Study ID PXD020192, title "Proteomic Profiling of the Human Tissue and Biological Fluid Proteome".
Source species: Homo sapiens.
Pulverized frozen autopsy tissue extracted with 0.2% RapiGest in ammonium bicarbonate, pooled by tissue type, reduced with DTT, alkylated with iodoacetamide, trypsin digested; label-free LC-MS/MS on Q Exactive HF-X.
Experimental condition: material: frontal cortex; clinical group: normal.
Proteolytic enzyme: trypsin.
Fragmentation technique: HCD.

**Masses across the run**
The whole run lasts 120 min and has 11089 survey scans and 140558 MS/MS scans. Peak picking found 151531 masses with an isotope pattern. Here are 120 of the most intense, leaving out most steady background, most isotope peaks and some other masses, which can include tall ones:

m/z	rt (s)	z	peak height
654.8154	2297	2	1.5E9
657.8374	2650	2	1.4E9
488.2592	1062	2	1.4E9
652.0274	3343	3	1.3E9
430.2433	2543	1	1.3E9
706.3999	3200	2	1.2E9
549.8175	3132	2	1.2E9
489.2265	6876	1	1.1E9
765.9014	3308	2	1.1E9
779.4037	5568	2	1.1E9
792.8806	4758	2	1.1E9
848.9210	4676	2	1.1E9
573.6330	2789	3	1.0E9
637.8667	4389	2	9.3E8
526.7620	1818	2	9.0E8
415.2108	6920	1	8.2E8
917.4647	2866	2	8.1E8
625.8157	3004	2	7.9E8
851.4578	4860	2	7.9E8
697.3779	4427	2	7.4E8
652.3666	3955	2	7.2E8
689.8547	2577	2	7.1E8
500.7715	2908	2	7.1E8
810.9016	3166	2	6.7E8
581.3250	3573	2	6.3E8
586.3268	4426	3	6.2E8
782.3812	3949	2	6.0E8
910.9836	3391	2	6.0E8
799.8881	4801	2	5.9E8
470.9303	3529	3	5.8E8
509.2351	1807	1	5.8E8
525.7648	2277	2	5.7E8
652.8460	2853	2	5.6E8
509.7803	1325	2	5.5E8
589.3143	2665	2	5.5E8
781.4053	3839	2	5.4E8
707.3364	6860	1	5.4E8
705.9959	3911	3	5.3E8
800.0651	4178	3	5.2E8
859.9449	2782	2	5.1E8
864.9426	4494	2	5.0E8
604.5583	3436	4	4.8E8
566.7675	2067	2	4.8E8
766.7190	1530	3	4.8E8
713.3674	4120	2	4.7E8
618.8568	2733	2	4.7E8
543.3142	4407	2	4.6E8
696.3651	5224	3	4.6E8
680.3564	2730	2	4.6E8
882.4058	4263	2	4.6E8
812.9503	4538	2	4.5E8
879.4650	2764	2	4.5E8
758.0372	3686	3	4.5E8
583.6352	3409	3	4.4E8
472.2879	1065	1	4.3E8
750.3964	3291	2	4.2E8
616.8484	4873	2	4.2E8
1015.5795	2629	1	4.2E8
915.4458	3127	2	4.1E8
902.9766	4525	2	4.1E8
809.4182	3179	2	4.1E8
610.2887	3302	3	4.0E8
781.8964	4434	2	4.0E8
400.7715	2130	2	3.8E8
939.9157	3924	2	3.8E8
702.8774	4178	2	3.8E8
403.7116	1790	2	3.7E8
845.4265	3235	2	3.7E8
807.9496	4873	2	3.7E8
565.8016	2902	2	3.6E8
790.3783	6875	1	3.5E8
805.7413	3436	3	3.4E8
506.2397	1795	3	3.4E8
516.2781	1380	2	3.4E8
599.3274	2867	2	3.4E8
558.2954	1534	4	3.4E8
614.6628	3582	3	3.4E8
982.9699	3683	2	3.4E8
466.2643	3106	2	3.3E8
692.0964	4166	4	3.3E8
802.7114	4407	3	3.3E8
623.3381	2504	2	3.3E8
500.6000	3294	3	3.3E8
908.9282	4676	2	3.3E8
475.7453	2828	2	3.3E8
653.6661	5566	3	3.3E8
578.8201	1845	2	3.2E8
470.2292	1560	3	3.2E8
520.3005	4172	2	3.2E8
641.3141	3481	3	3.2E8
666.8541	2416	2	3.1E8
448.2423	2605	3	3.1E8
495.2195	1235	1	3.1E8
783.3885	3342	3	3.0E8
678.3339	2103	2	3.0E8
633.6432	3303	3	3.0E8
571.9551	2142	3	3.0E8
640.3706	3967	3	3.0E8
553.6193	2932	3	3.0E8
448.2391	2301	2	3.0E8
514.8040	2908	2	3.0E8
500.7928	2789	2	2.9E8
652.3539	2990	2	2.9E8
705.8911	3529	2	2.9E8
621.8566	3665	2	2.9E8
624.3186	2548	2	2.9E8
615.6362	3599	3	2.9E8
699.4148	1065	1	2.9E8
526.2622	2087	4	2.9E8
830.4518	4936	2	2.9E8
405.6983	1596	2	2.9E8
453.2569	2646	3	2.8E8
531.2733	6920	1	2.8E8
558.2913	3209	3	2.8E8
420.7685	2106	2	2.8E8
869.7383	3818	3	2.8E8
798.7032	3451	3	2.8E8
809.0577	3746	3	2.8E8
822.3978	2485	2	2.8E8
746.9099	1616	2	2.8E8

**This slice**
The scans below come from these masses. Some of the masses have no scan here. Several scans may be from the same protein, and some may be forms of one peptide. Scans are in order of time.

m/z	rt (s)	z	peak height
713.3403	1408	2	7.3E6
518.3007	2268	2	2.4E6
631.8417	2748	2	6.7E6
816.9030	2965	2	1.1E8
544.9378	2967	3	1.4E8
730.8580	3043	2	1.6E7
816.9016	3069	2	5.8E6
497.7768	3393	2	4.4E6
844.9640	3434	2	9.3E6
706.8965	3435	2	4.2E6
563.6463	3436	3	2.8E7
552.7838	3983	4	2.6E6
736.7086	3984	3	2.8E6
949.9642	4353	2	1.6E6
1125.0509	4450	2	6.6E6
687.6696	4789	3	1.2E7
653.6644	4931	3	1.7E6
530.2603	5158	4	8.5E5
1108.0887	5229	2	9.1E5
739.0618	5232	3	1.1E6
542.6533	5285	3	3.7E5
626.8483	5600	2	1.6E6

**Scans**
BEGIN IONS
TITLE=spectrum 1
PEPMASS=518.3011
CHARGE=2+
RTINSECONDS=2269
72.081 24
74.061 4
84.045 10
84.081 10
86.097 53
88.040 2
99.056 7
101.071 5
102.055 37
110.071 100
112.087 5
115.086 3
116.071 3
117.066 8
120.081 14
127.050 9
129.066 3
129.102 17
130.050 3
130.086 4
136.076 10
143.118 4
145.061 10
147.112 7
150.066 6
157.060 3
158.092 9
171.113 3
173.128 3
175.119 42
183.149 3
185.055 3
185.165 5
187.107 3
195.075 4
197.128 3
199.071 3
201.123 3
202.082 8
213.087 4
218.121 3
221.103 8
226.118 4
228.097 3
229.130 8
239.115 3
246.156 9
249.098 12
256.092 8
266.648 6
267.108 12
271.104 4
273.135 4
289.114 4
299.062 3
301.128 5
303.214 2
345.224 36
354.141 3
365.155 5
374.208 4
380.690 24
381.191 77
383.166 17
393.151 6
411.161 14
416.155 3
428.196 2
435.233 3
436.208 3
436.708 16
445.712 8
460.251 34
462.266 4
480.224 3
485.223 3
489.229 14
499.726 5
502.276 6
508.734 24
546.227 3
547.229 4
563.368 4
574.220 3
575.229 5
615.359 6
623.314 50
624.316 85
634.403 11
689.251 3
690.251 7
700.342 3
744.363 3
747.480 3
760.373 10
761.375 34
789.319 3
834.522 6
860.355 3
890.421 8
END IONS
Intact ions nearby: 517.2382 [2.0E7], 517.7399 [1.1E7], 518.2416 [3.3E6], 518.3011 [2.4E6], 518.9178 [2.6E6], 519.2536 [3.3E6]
Peak assignments: 175.119 y1+; 303.214 y2+; 563.368 y4+; 634.403 y5+; 747.480 y6+; 834.522 y7+; 202.082 b2+; 289.114 b3+; 158.092 y1-NH3+; 185.055 b2-NH3+; 271.104 b3-H2O+; 84.081 K-NH3 immonium; 86.097 L/I immonium; 112.087 R-NH3 immonium; 120.081 F immonium
Suggested sequence: SNSLAFIKR
Certainty: 90%
Other possibilities: n/a
Source protein: Cytoplasmic dynein 1 heavy chain 1 (DYNC1H1, Q14204)

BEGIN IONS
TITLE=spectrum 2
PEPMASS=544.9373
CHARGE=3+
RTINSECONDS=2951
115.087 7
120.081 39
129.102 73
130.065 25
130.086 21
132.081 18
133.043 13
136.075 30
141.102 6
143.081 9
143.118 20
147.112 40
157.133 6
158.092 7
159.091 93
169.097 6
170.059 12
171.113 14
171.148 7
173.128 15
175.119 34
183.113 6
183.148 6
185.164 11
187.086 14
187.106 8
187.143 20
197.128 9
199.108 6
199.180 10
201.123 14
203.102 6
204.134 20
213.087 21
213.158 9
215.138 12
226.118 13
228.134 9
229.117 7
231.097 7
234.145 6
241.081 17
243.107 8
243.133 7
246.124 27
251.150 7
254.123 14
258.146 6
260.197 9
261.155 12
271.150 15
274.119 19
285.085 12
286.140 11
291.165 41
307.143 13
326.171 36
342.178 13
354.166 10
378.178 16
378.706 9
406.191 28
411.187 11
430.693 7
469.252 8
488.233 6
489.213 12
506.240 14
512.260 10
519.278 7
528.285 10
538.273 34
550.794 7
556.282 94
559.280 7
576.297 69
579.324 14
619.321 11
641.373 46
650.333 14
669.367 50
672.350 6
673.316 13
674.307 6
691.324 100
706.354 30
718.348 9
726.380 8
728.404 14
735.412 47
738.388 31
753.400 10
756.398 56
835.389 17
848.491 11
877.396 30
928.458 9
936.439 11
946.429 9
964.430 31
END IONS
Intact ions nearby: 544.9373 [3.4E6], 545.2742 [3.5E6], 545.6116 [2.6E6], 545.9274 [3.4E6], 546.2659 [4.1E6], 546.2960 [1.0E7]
Peak assignments: 147.112 y1+; 204.134 y2+; 291.165 y3+; 406.191 y4+; 519.278 y5+; 576.297 y6+; 691.324 y7+; 877.396 y8+; 964.430 y9+; 271.150 b2+; 469.252 b4+; 556.282 b5+; 669.367 b6+; 756.398 b7+; 378.706 b7++; 129.102 y1-H2O+; 130.086 y1-NH3+; 187.106 y2-NH3+; 559.280 y6-NH3+; 673.316 y7-H2O+; 674.307 y7-NH3+; 430.693 y8-NH3++; 946.429 y9-H2O+; 254.123 b2-NH3+; 538.273 b5-H2O+; 738.388 b7-H2O+; 528.285 a5+; 641.373 a6+; 728.404 a7+; 143.118 internal GL-CO; 171.113 internal GL; 173.128 internal SI-CO; 183.113 internal SI-H2O; 199.108 internal PT; 201.123 internal SI; 229.117 internal LD; 246.124 internal SW-CO; 274.119 internal SW; 286.140 internal PTS; 159.091 W immonium
Suggested sequence: NRPTSISWDGLDSGK
Certainty: 99%
Other possibilities: n/a
Source protein: Phosphatidylethanolamine-binding protein 1 (PEBP1, P30086)
Likely interfering peptide: VNQIGSVTESIQAC(cam)K (3+, m/z 545.28): 307.143 y2+; 342.178 b3+; 378.178 y3+; 506.240 y4+; 619.321 y5+; 706.354 y6+; 936.439 y8+

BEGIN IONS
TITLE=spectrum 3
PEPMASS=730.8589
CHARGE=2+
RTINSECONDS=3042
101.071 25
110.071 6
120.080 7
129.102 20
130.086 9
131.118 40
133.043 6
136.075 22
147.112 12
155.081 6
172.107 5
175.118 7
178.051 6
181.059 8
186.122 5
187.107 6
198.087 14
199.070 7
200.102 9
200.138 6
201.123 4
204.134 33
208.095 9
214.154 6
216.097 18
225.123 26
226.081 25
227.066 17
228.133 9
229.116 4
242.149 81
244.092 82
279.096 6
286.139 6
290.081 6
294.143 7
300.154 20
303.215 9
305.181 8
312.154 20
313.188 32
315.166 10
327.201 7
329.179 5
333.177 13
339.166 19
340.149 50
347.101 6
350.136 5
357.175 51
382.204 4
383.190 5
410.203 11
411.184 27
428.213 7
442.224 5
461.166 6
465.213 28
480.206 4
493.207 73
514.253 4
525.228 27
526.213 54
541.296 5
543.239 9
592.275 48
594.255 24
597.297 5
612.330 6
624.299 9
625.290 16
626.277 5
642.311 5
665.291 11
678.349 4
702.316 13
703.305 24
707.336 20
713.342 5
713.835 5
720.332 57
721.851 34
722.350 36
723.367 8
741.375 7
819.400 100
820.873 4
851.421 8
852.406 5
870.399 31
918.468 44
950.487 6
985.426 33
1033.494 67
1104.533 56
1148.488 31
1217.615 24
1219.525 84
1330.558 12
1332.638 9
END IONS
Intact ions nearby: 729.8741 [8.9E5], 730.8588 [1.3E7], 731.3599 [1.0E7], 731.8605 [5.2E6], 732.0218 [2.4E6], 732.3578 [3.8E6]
Peak assignments: 147.112 y1+; 204.134 y2+; 333.177 y3+; 493.207 y4+; 592.275 y5+; 720.332 y6+; 819.400 y7+; 410.203 y7++; 918.468 y8+; 1033.494 y9+; 1104.533 y10+; 1217.615 y11+; 1332.638 y12+; 244.092 b2+; 357.175 b3+; 428.213 b4+; 543.239 b5+; 642.311 b6+; 741.375 b7+; 129.102 y1-H2O+; 130.086 y1-NH3+; 186.122 y2-H2O+; 187.107 y2-NH3+; 315.166 y3-H2O+; 702.316 y6-H2O+; 703.305 y6-NH3+; 226.081 b2-H2O+; 227.066 b2-NH3+; 339.166 b3-H2O+; 340.149 b3-NH3+; 411.184 b4-NH3+; 525.228 b5-H2O+; 526.213 b5-NH3+; 624.299 b6-H2O+; 723.367 b7-H2O+; 851.421 b8-H2O+; 852.406 b8-NH3+; 950.487 b9-H2O+; 101.071 a1+; 216.097 a2+; 329.179 a3+; 721.851 parent-H2O++; 200.138 internal VQ-CO; 201.123 internal DL-CO; 228.133 internal VQ; 229.116 internal DL; 286.139 internal ADV; 290.081 internal C(cam)E; 300.154 internal DLA; 327.201 internal VVQ; 347.101 internal C(cam)EG; 133.043 C(cam) immonium; 722.350 parent-H2O++ isotope
Suggested sequence: QDLADVVQVC(cam)EGK
Certainty: 99%
Other possibilities: n/a
Source protein: Cytoplasmic dynein 1 heavy chain 1 (DYNC1H1, Q14204)
Likely interfering peptide: IQAYDYLEC(cam)SAK (2+, m/z 730.84): 242.149 b2+; 305.181 y3+; 313.188 b3+; 465.213 y4+; 594.255 y5+; 707.336 y6+; 870.399 y7+; 985.426 y8+; 1148.488 y9+; 1219.525 y10+

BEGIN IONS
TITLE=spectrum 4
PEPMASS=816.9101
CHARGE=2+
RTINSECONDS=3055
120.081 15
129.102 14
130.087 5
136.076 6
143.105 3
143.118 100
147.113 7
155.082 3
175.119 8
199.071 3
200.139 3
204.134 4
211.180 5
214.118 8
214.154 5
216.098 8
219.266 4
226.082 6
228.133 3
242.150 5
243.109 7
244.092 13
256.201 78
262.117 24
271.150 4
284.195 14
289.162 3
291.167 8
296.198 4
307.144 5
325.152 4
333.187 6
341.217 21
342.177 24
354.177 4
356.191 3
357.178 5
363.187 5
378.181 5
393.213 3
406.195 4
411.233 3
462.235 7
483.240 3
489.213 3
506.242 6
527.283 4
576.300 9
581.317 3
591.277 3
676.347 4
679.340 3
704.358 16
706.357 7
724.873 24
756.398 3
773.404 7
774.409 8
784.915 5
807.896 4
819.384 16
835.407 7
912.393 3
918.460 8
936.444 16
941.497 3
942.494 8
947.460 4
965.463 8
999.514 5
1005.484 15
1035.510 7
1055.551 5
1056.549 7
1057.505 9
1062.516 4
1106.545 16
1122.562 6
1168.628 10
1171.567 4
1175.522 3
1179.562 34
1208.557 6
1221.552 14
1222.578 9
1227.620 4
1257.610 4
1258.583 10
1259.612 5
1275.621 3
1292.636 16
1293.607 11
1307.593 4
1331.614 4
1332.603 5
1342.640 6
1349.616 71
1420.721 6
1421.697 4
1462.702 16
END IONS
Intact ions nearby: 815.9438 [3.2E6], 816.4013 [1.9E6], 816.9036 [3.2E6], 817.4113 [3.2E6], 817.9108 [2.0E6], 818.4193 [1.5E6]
The same neutral mass as scan 2, in a different charge state, but 2 min later. The peaks in common include that scan's b2+, b7+, y1+, y2+, y3+, y4+ and y6+.
Peak assignments: 147.113 y1+; 204.134 y2+; 291.167 y3+; 406.195 y4+; 576.300 y6+; 271.150 b2+; 756.398 b7+; 942.494 b8+; 1057.505 b9+; 1227.620 b11+; 1342.640 b12+; 129.102 y1-H2O+; 130.087 y1-NH3+; 807.896 parent-H2O++
Suggested sequence: NRPTSISWDGLDSGK
Certainty: 90%
Other possibilities: n/a
Source protein: Phosphatidylethanolamine-binding protein 1 (PEBP1, P30086)

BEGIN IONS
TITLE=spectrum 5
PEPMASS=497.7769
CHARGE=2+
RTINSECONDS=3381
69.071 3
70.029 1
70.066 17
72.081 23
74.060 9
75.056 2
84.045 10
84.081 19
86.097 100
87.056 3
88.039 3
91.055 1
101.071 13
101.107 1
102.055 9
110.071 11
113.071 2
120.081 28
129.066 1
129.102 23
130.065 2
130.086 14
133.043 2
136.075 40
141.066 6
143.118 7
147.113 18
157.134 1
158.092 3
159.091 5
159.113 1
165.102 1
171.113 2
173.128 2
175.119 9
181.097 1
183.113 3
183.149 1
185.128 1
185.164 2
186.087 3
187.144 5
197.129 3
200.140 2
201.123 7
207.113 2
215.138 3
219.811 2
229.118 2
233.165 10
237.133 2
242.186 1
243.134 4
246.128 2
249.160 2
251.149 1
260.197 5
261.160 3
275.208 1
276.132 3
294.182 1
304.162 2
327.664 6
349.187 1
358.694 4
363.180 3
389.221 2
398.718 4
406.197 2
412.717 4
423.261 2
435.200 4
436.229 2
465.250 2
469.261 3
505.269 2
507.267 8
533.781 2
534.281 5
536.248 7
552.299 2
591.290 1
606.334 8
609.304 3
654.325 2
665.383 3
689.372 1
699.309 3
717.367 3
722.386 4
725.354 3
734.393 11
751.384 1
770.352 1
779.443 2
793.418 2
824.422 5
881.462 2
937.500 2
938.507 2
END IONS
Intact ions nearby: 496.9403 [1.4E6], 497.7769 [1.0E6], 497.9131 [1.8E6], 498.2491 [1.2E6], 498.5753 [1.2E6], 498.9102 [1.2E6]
Peak assignments: 175.119 y1+; 436.229 y3+; 507.267 y4+; 606.334 y5+; 734.393 y6+; 881.462 y7+; 261.160 b2+; 389.221 b3+; 158.092 y1-NH3+; 717.367 y6-NH3+; 233.165 a2+; 72.081 V immonium; 84.045 Q-NH3 immonium; 86.097 L/I immonium; 87.056 N immonium; 101.071 Q immonium; 120.081 F immonium
Suggested sequence: LFQVAFNR
Certainty: 85%
Other possibilities: n/a
Source protein: Cytoplasmic dynein 1 heavy chain 1 (DYNC1H1, Q14204)

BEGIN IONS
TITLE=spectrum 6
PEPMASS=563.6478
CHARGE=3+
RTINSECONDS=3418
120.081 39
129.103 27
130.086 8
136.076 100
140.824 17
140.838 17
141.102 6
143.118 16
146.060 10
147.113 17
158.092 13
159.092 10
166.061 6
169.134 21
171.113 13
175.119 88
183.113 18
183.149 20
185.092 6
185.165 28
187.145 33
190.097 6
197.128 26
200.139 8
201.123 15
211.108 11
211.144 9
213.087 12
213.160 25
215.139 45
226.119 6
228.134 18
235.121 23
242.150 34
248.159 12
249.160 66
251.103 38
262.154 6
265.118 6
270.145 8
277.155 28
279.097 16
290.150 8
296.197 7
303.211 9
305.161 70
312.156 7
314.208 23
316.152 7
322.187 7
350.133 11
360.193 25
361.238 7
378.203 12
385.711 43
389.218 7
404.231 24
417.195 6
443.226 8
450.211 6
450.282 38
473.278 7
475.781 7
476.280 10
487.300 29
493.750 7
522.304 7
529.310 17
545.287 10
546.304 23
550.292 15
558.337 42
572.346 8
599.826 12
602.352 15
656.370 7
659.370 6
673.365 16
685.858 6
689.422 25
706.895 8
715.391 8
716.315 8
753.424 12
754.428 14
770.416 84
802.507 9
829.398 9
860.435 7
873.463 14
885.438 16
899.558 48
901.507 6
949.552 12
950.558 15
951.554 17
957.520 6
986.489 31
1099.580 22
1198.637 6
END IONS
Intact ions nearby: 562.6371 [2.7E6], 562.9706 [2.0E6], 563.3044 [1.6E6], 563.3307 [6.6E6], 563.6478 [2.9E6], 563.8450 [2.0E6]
Peak assignments: 147.113 y1+; 303.211 y2+; 487.300 y4+; 558.337 y5+; 673.365 y6+; 770.416 y7+; 385.711 y7++; 885.438 y8+; 443.226 y8++; 986.489 y9+; 493.750 y9++; 1099.580 y10+; 550.292 y10++; 1198.637 y11+; 599.826 y11++; 656.370 y12++; 706.895 y13++; 277.155 b2+; 378.203 b3+; 129.103 y1-H2O+; 130.086 y1-NH3+; 360.193 b3-H2O+; 473.278 b4-H2O+; 572.346 b5-H2O+; 901.507 b8-H2O+; 249.160 a2+; 296.197 internal TLV-H2O; 314.208 internal TLV; 136.076 Y immonium
Suggested sequence: LYTLVLTDPDAPSRK
Certainty: 99%
Other possibilities: n/a
Source protein: Phosphatidylethanolamine-binding protein 1 (PEBP1, P30086)

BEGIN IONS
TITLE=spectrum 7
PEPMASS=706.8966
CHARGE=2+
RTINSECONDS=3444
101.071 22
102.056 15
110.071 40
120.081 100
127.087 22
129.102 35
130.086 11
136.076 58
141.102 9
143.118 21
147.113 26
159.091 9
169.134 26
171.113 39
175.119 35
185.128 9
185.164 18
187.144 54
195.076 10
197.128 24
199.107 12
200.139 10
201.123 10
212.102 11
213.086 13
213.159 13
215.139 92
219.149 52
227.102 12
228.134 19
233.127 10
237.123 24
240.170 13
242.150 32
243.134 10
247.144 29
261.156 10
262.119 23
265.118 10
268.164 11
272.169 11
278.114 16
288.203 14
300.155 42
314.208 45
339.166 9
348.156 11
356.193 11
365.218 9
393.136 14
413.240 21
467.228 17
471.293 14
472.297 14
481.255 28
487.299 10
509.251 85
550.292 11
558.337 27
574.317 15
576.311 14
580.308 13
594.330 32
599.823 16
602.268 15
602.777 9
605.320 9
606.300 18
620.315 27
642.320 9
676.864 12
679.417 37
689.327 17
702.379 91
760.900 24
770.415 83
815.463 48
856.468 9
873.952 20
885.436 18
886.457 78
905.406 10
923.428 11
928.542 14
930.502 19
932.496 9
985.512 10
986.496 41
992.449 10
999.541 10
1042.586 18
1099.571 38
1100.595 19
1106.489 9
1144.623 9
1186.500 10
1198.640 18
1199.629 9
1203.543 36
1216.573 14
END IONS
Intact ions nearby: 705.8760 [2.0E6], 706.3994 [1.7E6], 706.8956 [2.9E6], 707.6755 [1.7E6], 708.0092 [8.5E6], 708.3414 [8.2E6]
Against scan 6, the neutral mass is about 276.14 Da lighter. The peaks in common include that scan's y5+, y7+, y8+, y9+, y10+, y10++, y11+ and y11++.
Peak assignments: 147.113 y1+; 487.299 y4+; 558.337 y5+; 770.415 y7+; 885.436 y8+; 986.496 y9+; 1099.571 y10+; 550.292 y10++; 1198.640 y11+; 599.823 y11++; 215.139 b2+; 314.208 b3+; 129.102 y1-H2O+; 130.086 y1-NH3+; 197.128 b2-H2O+; 187.144 a2+
Suggested sequence: TLVLTDPDAPSRK
Certainty: 90%
Other possibilities: n/a
Source protein: Phosphatidylethanolamine-binding protein 1 (PEBP1, P30086)

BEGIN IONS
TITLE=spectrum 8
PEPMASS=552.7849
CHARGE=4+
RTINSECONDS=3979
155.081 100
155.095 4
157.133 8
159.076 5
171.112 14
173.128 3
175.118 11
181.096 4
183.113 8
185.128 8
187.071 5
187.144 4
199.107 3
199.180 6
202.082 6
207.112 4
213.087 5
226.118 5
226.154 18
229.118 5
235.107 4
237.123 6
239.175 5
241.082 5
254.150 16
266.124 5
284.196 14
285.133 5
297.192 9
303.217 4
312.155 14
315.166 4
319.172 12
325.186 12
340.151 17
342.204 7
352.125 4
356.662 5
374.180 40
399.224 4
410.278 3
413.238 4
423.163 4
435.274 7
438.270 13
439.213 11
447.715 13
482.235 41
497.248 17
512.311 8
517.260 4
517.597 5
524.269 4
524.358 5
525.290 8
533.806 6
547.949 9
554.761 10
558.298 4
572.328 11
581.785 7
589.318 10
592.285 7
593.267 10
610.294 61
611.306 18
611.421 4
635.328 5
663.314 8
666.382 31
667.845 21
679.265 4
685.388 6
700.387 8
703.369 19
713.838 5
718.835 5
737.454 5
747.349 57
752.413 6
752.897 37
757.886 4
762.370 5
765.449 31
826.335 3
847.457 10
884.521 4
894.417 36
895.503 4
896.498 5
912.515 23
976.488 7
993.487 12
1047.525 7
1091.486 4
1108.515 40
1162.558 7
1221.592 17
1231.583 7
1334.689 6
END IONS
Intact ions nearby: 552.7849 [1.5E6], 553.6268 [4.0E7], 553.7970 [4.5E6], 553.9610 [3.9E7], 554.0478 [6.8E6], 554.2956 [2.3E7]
Peak assignments: 175.118 y1+; 435.274 y3+; 572.328 y4+; 700.387 y5+; 847.457 y6+; 976.488 y7+; 1047.525 y8+; 524.269 y8++; 1162.558 y9+; 581.785 y9++; 663.314 y10++; 713.838 y11++; 762.370 y12++; 685.388 b7+
Suggested sequence: LKGTVGEPTYDAEFQHFLR
Certainty: 90%
Other possibilities: n/a
Source protein: Cytoplasmic dynein 1 heavy chain 1 (DYNC1H1, Q14204)

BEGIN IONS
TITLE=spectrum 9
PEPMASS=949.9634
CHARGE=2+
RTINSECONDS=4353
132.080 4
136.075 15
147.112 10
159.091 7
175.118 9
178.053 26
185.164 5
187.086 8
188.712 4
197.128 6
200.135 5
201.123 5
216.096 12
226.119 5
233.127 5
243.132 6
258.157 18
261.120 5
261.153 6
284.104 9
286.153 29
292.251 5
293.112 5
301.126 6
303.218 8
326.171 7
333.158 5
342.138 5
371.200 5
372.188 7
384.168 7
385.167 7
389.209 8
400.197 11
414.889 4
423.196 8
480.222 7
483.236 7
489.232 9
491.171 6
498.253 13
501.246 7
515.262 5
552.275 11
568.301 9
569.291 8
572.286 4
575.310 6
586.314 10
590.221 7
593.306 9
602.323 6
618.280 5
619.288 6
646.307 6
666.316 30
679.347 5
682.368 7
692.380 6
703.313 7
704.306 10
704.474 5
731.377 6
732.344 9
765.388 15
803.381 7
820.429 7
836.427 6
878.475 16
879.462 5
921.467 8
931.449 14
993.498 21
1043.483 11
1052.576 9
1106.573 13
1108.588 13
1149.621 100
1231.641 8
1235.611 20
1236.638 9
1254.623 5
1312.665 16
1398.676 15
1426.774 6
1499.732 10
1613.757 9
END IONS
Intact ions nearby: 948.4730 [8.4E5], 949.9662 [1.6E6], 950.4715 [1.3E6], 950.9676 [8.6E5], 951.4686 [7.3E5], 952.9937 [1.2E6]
Peak assignments: 147.112 y1+; 261.153 y2+; 389.209 y3+; 552.275 y4+; 666.316 y5+; 765.388 y6+; 878.475 y7+; 993.498 y8+; 1106.573 y9+; 1235.611 y10+; 1398.676 y11+; 1499.732 y12+; 1613.757 y13+; 286.153 b2+; 400.197 b3+; 501.246 b4+; 371.200 y3-H2O+; 372.188 y3-NH3+; 483.236 b4-H2O+; 646.307 b5-H2O+; 258.157 a2+; 136.075 Y immonium; 159.091 W immonium
Suggested sequence: VWNTYELDLVNYQNK
Certainty: 99%
Other possibilities: n/a
Source protein: Cytoplasmic dynein 1 heavy chain 1 (DYNC1H1, Q14204)

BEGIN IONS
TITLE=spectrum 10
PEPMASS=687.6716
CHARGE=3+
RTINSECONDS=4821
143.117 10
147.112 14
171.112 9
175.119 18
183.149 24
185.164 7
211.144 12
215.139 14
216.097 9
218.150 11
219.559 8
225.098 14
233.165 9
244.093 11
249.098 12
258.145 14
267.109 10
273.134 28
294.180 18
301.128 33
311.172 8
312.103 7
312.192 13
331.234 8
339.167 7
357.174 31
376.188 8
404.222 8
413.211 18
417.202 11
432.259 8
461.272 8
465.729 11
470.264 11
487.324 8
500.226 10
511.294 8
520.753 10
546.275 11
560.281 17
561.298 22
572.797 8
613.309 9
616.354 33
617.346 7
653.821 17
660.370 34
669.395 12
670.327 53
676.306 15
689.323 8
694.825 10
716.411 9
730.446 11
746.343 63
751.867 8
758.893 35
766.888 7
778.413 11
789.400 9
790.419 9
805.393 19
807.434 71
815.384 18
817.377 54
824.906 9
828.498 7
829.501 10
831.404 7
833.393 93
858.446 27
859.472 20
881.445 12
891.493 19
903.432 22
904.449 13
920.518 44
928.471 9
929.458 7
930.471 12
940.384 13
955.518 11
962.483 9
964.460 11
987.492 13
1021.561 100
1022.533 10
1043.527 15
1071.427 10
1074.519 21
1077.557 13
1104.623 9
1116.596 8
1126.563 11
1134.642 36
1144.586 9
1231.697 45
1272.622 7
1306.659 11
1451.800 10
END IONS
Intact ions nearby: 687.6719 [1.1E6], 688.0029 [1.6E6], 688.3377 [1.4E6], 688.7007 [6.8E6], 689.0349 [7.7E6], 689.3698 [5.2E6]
Peak assignments: 147.112 y1+; 413.211 y3+; 560.281 y4+; 858.446 y7+; 1272.622 y10+; 766.888 y12++; 962.483 y15++; 301.128 b2+; 676.306 b5+; 789.400 b6+; 903.432 b7+; 520.753 b8++; 694.825 b11++; 824.906 b13++; 258.145 y2-H2O+; 815.384 y13-H2O++; 273.134 a2+
Suggested sequence: HYLDFINHYANLFHEK
Certainty: 99%
Other possibilities: n/a
Source protein: Cytoplasmic dynein 1 heavy chain 1 (DYNC1H1, Q14204)

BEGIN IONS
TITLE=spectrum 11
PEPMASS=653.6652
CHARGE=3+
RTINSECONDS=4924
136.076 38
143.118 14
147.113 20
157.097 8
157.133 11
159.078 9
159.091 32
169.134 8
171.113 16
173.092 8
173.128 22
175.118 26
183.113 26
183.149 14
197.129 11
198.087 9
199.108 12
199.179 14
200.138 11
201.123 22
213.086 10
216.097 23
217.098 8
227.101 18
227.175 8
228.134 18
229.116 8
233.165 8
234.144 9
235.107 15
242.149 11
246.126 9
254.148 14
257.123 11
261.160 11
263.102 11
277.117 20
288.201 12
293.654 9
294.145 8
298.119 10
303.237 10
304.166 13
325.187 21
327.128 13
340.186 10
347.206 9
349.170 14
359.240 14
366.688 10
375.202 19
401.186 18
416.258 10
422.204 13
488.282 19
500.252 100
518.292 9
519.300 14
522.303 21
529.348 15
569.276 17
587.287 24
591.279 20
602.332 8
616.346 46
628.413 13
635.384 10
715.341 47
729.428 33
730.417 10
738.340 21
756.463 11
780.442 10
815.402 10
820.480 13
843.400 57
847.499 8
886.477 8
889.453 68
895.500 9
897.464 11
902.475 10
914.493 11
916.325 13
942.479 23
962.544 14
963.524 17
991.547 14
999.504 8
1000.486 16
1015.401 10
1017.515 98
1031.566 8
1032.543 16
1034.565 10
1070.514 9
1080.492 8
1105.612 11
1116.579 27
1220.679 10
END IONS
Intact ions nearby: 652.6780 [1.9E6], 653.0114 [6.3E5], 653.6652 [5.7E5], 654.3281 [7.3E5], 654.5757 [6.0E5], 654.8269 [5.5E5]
Peak assignments: 175.118 y1+; 288.201 y2+; 359.240 y3+; 488.282 y4+; 616.346 y5+; 729.428 y6+; 889.453 y7+; 1017.515 y8+; 1116.579 y9+; 401.186 b4+; 500.252 b5+; 587.287 b6+; 715.341 b7+; 843.400 b8+; 942.479 b9+; 1070.514 b10+; 999.504 y8-H2O+; 1000.486 y8-NH3+; 897.464 y16-H2O++; 197.129 b2-CH4SO+; 569.276 b6-H2O+; 815.402 a8+; 254.148 internal LS(-h2o)A
Suggested sequence: M(ox)LS(-h2o)AVSQQVQC(cam)IQEALR
Certainty: 65%
Other possibilities: M(ox)LSAVS(-h2o)QQVQC(cam)IQEALR 20%
Source protein: Cytoplasmic dynein 1 heavy chain 1 (DYNC1H1, Q14204)

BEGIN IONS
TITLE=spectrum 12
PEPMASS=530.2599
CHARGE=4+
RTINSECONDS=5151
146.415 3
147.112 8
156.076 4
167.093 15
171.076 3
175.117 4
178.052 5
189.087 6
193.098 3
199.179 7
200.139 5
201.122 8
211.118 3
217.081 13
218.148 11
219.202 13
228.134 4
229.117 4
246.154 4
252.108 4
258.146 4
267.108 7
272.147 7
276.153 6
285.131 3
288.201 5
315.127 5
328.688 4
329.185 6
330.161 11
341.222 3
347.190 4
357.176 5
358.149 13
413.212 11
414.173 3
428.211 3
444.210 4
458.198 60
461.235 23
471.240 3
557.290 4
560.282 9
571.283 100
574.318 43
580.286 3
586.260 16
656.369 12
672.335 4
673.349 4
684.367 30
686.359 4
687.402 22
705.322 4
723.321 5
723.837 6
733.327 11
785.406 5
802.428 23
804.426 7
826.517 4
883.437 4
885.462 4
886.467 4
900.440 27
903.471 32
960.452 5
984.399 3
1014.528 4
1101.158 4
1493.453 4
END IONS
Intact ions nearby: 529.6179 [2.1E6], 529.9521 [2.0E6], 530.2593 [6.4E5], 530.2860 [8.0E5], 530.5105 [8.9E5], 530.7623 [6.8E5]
Peak assignments: 147.112 y1+; 276.153 y2+; 413.212 y3+; 560.282 y4+; 358.149 b2+; 586.260 b4+; 733.327 b5+; 960.452 b7+; 258.146 y2-H2O+; 167.093 a1+; 414.173 internal FHE
Suggested sequence: (cam)-HYLDFINHYANLFHEK
Certainty: 45%
Other possibilities: H(cam)YLDFINHYANLFHEK 25%
Source protein: Cytoplasmic dynein 1 heavy chain 1 (DYNC1H1, Q14204), if the peptide is right

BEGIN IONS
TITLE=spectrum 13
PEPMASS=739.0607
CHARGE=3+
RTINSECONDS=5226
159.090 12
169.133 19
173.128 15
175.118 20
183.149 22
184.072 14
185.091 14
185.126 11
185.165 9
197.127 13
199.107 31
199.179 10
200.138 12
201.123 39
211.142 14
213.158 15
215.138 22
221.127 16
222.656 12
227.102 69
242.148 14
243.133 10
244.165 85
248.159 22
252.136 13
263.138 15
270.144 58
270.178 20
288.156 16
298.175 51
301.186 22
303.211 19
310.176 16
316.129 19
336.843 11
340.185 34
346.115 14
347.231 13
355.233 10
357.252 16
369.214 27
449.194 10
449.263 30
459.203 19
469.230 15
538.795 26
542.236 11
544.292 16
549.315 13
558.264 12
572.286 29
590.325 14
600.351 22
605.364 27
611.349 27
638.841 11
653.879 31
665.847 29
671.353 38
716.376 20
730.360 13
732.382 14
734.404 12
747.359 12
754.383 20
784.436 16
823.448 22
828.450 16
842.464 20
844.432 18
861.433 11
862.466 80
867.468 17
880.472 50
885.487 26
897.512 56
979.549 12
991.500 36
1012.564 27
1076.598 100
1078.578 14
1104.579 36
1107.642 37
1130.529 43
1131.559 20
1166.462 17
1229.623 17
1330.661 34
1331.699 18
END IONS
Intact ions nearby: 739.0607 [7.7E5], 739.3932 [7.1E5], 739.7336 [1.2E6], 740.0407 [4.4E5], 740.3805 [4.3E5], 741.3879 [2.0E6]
Peak assignments: 244.165 y2+; 357.252 y3+; 605.364 y5+; 734.404 y6+; 862.466 y8+; 991.500 y9+; 1104.579 y10+; 665.847 y12++; 716.376 y13++; 459.203 b4+; 572.286 b5+; 671.353 b6+; 784.436 b7+; 885.487 b8+; 544.292 y10-NH3++; 867.468 b8-H2O+; 340.185 internal PEL; 346.115 internal GC(cam)Q; 469.230 internal PELE
Suggested sequence: LGC(cam)QIVLTPELEGAEFTLPK
Certainty: 99%
Other possibilities: n/a
Source protein: Ferredoxin-2, mitochondrial (FDX2, Q6P4F2)

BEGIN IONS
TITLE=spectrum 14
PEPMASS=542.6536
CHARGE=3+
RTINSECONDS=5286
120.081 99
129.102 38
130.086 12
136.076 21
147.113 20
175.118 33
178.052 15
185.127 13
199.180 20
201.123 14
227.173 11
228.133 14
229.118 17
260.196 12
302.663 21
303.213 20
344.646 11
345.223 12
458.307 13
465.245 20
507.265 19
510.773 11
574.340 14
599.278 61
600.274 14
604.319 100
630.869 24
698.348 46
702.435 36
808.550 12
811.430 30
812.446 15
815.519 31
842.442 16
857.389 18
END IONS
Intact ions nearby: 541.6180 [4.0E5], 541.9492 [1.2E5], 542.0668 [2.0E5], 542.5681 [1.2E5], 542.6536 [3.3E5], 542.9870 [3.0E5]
Peak assignments: 147.113 y1+; 260.196 y2+; 702.435 y6+; 815.519 y7+; 599.278 b5+; 698.348 b6+; 811.430 b7+; 129.102 y1-H2O+; 130.086 y1-NH3+
Suggested sequence: RESPEVLLTLDILK
Certainty: 90%
Other possibilities: n/a
Source protein: Cytoplasmic dynein 1 heavy chain 1 (DYNC1H1, Q14204)

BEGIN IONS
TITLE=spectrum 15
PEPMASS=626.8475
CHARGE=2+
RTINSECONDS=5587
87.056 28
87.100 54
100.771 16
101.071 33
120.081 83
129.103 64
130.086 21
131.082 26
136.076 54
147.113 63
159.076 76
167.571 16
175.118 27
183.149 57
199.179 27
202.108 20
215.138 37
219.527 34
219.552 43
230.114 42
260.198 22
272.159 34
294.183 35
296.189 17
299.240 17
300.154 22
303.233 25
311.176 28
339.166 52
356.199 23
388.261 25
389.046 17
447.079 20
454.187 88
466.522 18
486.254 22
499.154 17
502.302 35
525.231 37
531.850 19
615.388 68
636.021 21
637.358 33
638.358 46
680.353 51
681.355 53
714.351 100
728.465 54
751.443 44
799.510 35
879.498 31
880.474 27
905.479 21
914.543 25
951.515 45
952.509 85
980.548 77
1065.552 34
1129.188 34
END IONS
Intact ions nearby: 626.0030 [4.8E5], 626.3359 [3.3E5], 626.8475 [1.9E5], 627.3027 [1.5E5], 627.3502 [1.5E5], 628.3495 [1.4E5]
Peak assignments: 147.113 y1+; 260.198 y2+; 388.261 y3+; 502.302 y4+; 615.388 y5+; 728.465 y6+; 799.510 y7+; 914.543 y8+; 339.166 b3+; 454.187 b4+; 525.231 b5+; 129.103 y1-H2O+; 130.086 y1-NH3+; 311.176 a3+; 87.056 N immonium; 101.071 Q immonium
Suggested sequence: (pyro)-QNLDALLNQLK
Certainty: 99%
Other possibilities: n/a
Source protein: Cytoplasmic dynein 1 heavy chain 1 (DYNC1H1, Q14204)

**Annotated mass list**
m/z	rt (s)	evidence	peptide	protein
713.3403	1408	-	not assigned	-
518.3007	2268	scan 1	SNSLAFIKR	DYNC1H1
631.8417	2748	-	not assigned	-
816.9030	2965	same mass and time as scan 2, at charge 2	NRPTSISWDGLDSGK	PEBP1
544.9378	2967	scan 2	NRPTSISWDGLDSGK	PEBP1
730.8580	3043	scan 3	QDLADVVQVC(cam)EGK	DYNC1H1
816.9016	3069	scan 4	NRPTSISWDGLDSGK	PEBP1
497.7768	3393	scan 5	LFQVAFNR	DYNC1H1
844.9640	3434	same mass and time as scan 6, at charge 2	LYTLVLTDPDAPSRK	PEBP1
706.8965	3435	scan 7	TLVLTDPDAPSRK	PEBP1
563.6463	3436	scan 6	LYTLVLTDPDAPSRK	PEBP1
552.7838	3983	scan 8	LKGTVGEPTYDAEFQHFLR	DYNC1H1
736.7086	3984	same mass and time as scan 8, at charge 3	LKGTVGEPTYDAEFQHFLR	DYNC1H1
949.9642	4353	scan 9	VWNTYELDLVNYQNK	DYNC1H1
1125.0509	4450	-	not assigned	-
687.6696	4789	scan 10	HYLDFINHYANLFHEK	DYNC1H1
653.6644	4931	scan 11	M(ox)LS(-h2o)AVSQQVQC(cam)IQEALR (site uncertain)	DYNC1H1
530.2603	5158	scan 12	(cam)-HYLDFINHYANLFHEK (only a guess)	DYNC1H1, if the peptide is right
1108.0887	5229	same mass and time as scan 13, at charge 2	LGC(cam)QIVLTPELEGAEFTLPK	FDX2
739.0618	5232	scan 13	LGC(cam)QIVLTPELEGAEFTLPK	FDX2
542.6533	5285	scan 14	RESPEVLLTLDILK	DYNC1H1
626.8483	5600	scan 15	(pyro)-QNLDALLNQLK	DYNC1H1

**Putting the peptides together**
- Scans 1, 3, 5, 8, 9, 10, 11, 14 and 15: 9 peptides of Cytoplasmic dynein 1 heavy chain 1 (DYNC1H1, Q14204). These scans cover residues 113-121, 292-305, 1361-1371, 1469-1483, 1967-1983, 3175-3190, 3863-3870, 3892-3910 and 4429-4441 of its 4646 residues. Scan 12 may belong here too.
- Scans 2, 4, 6 and 7: 3 peptides of Phosphatidylethanolamine-binding protein 1 (PEBP1, P30086). These scans cover residues 48-77 of its 187 residues.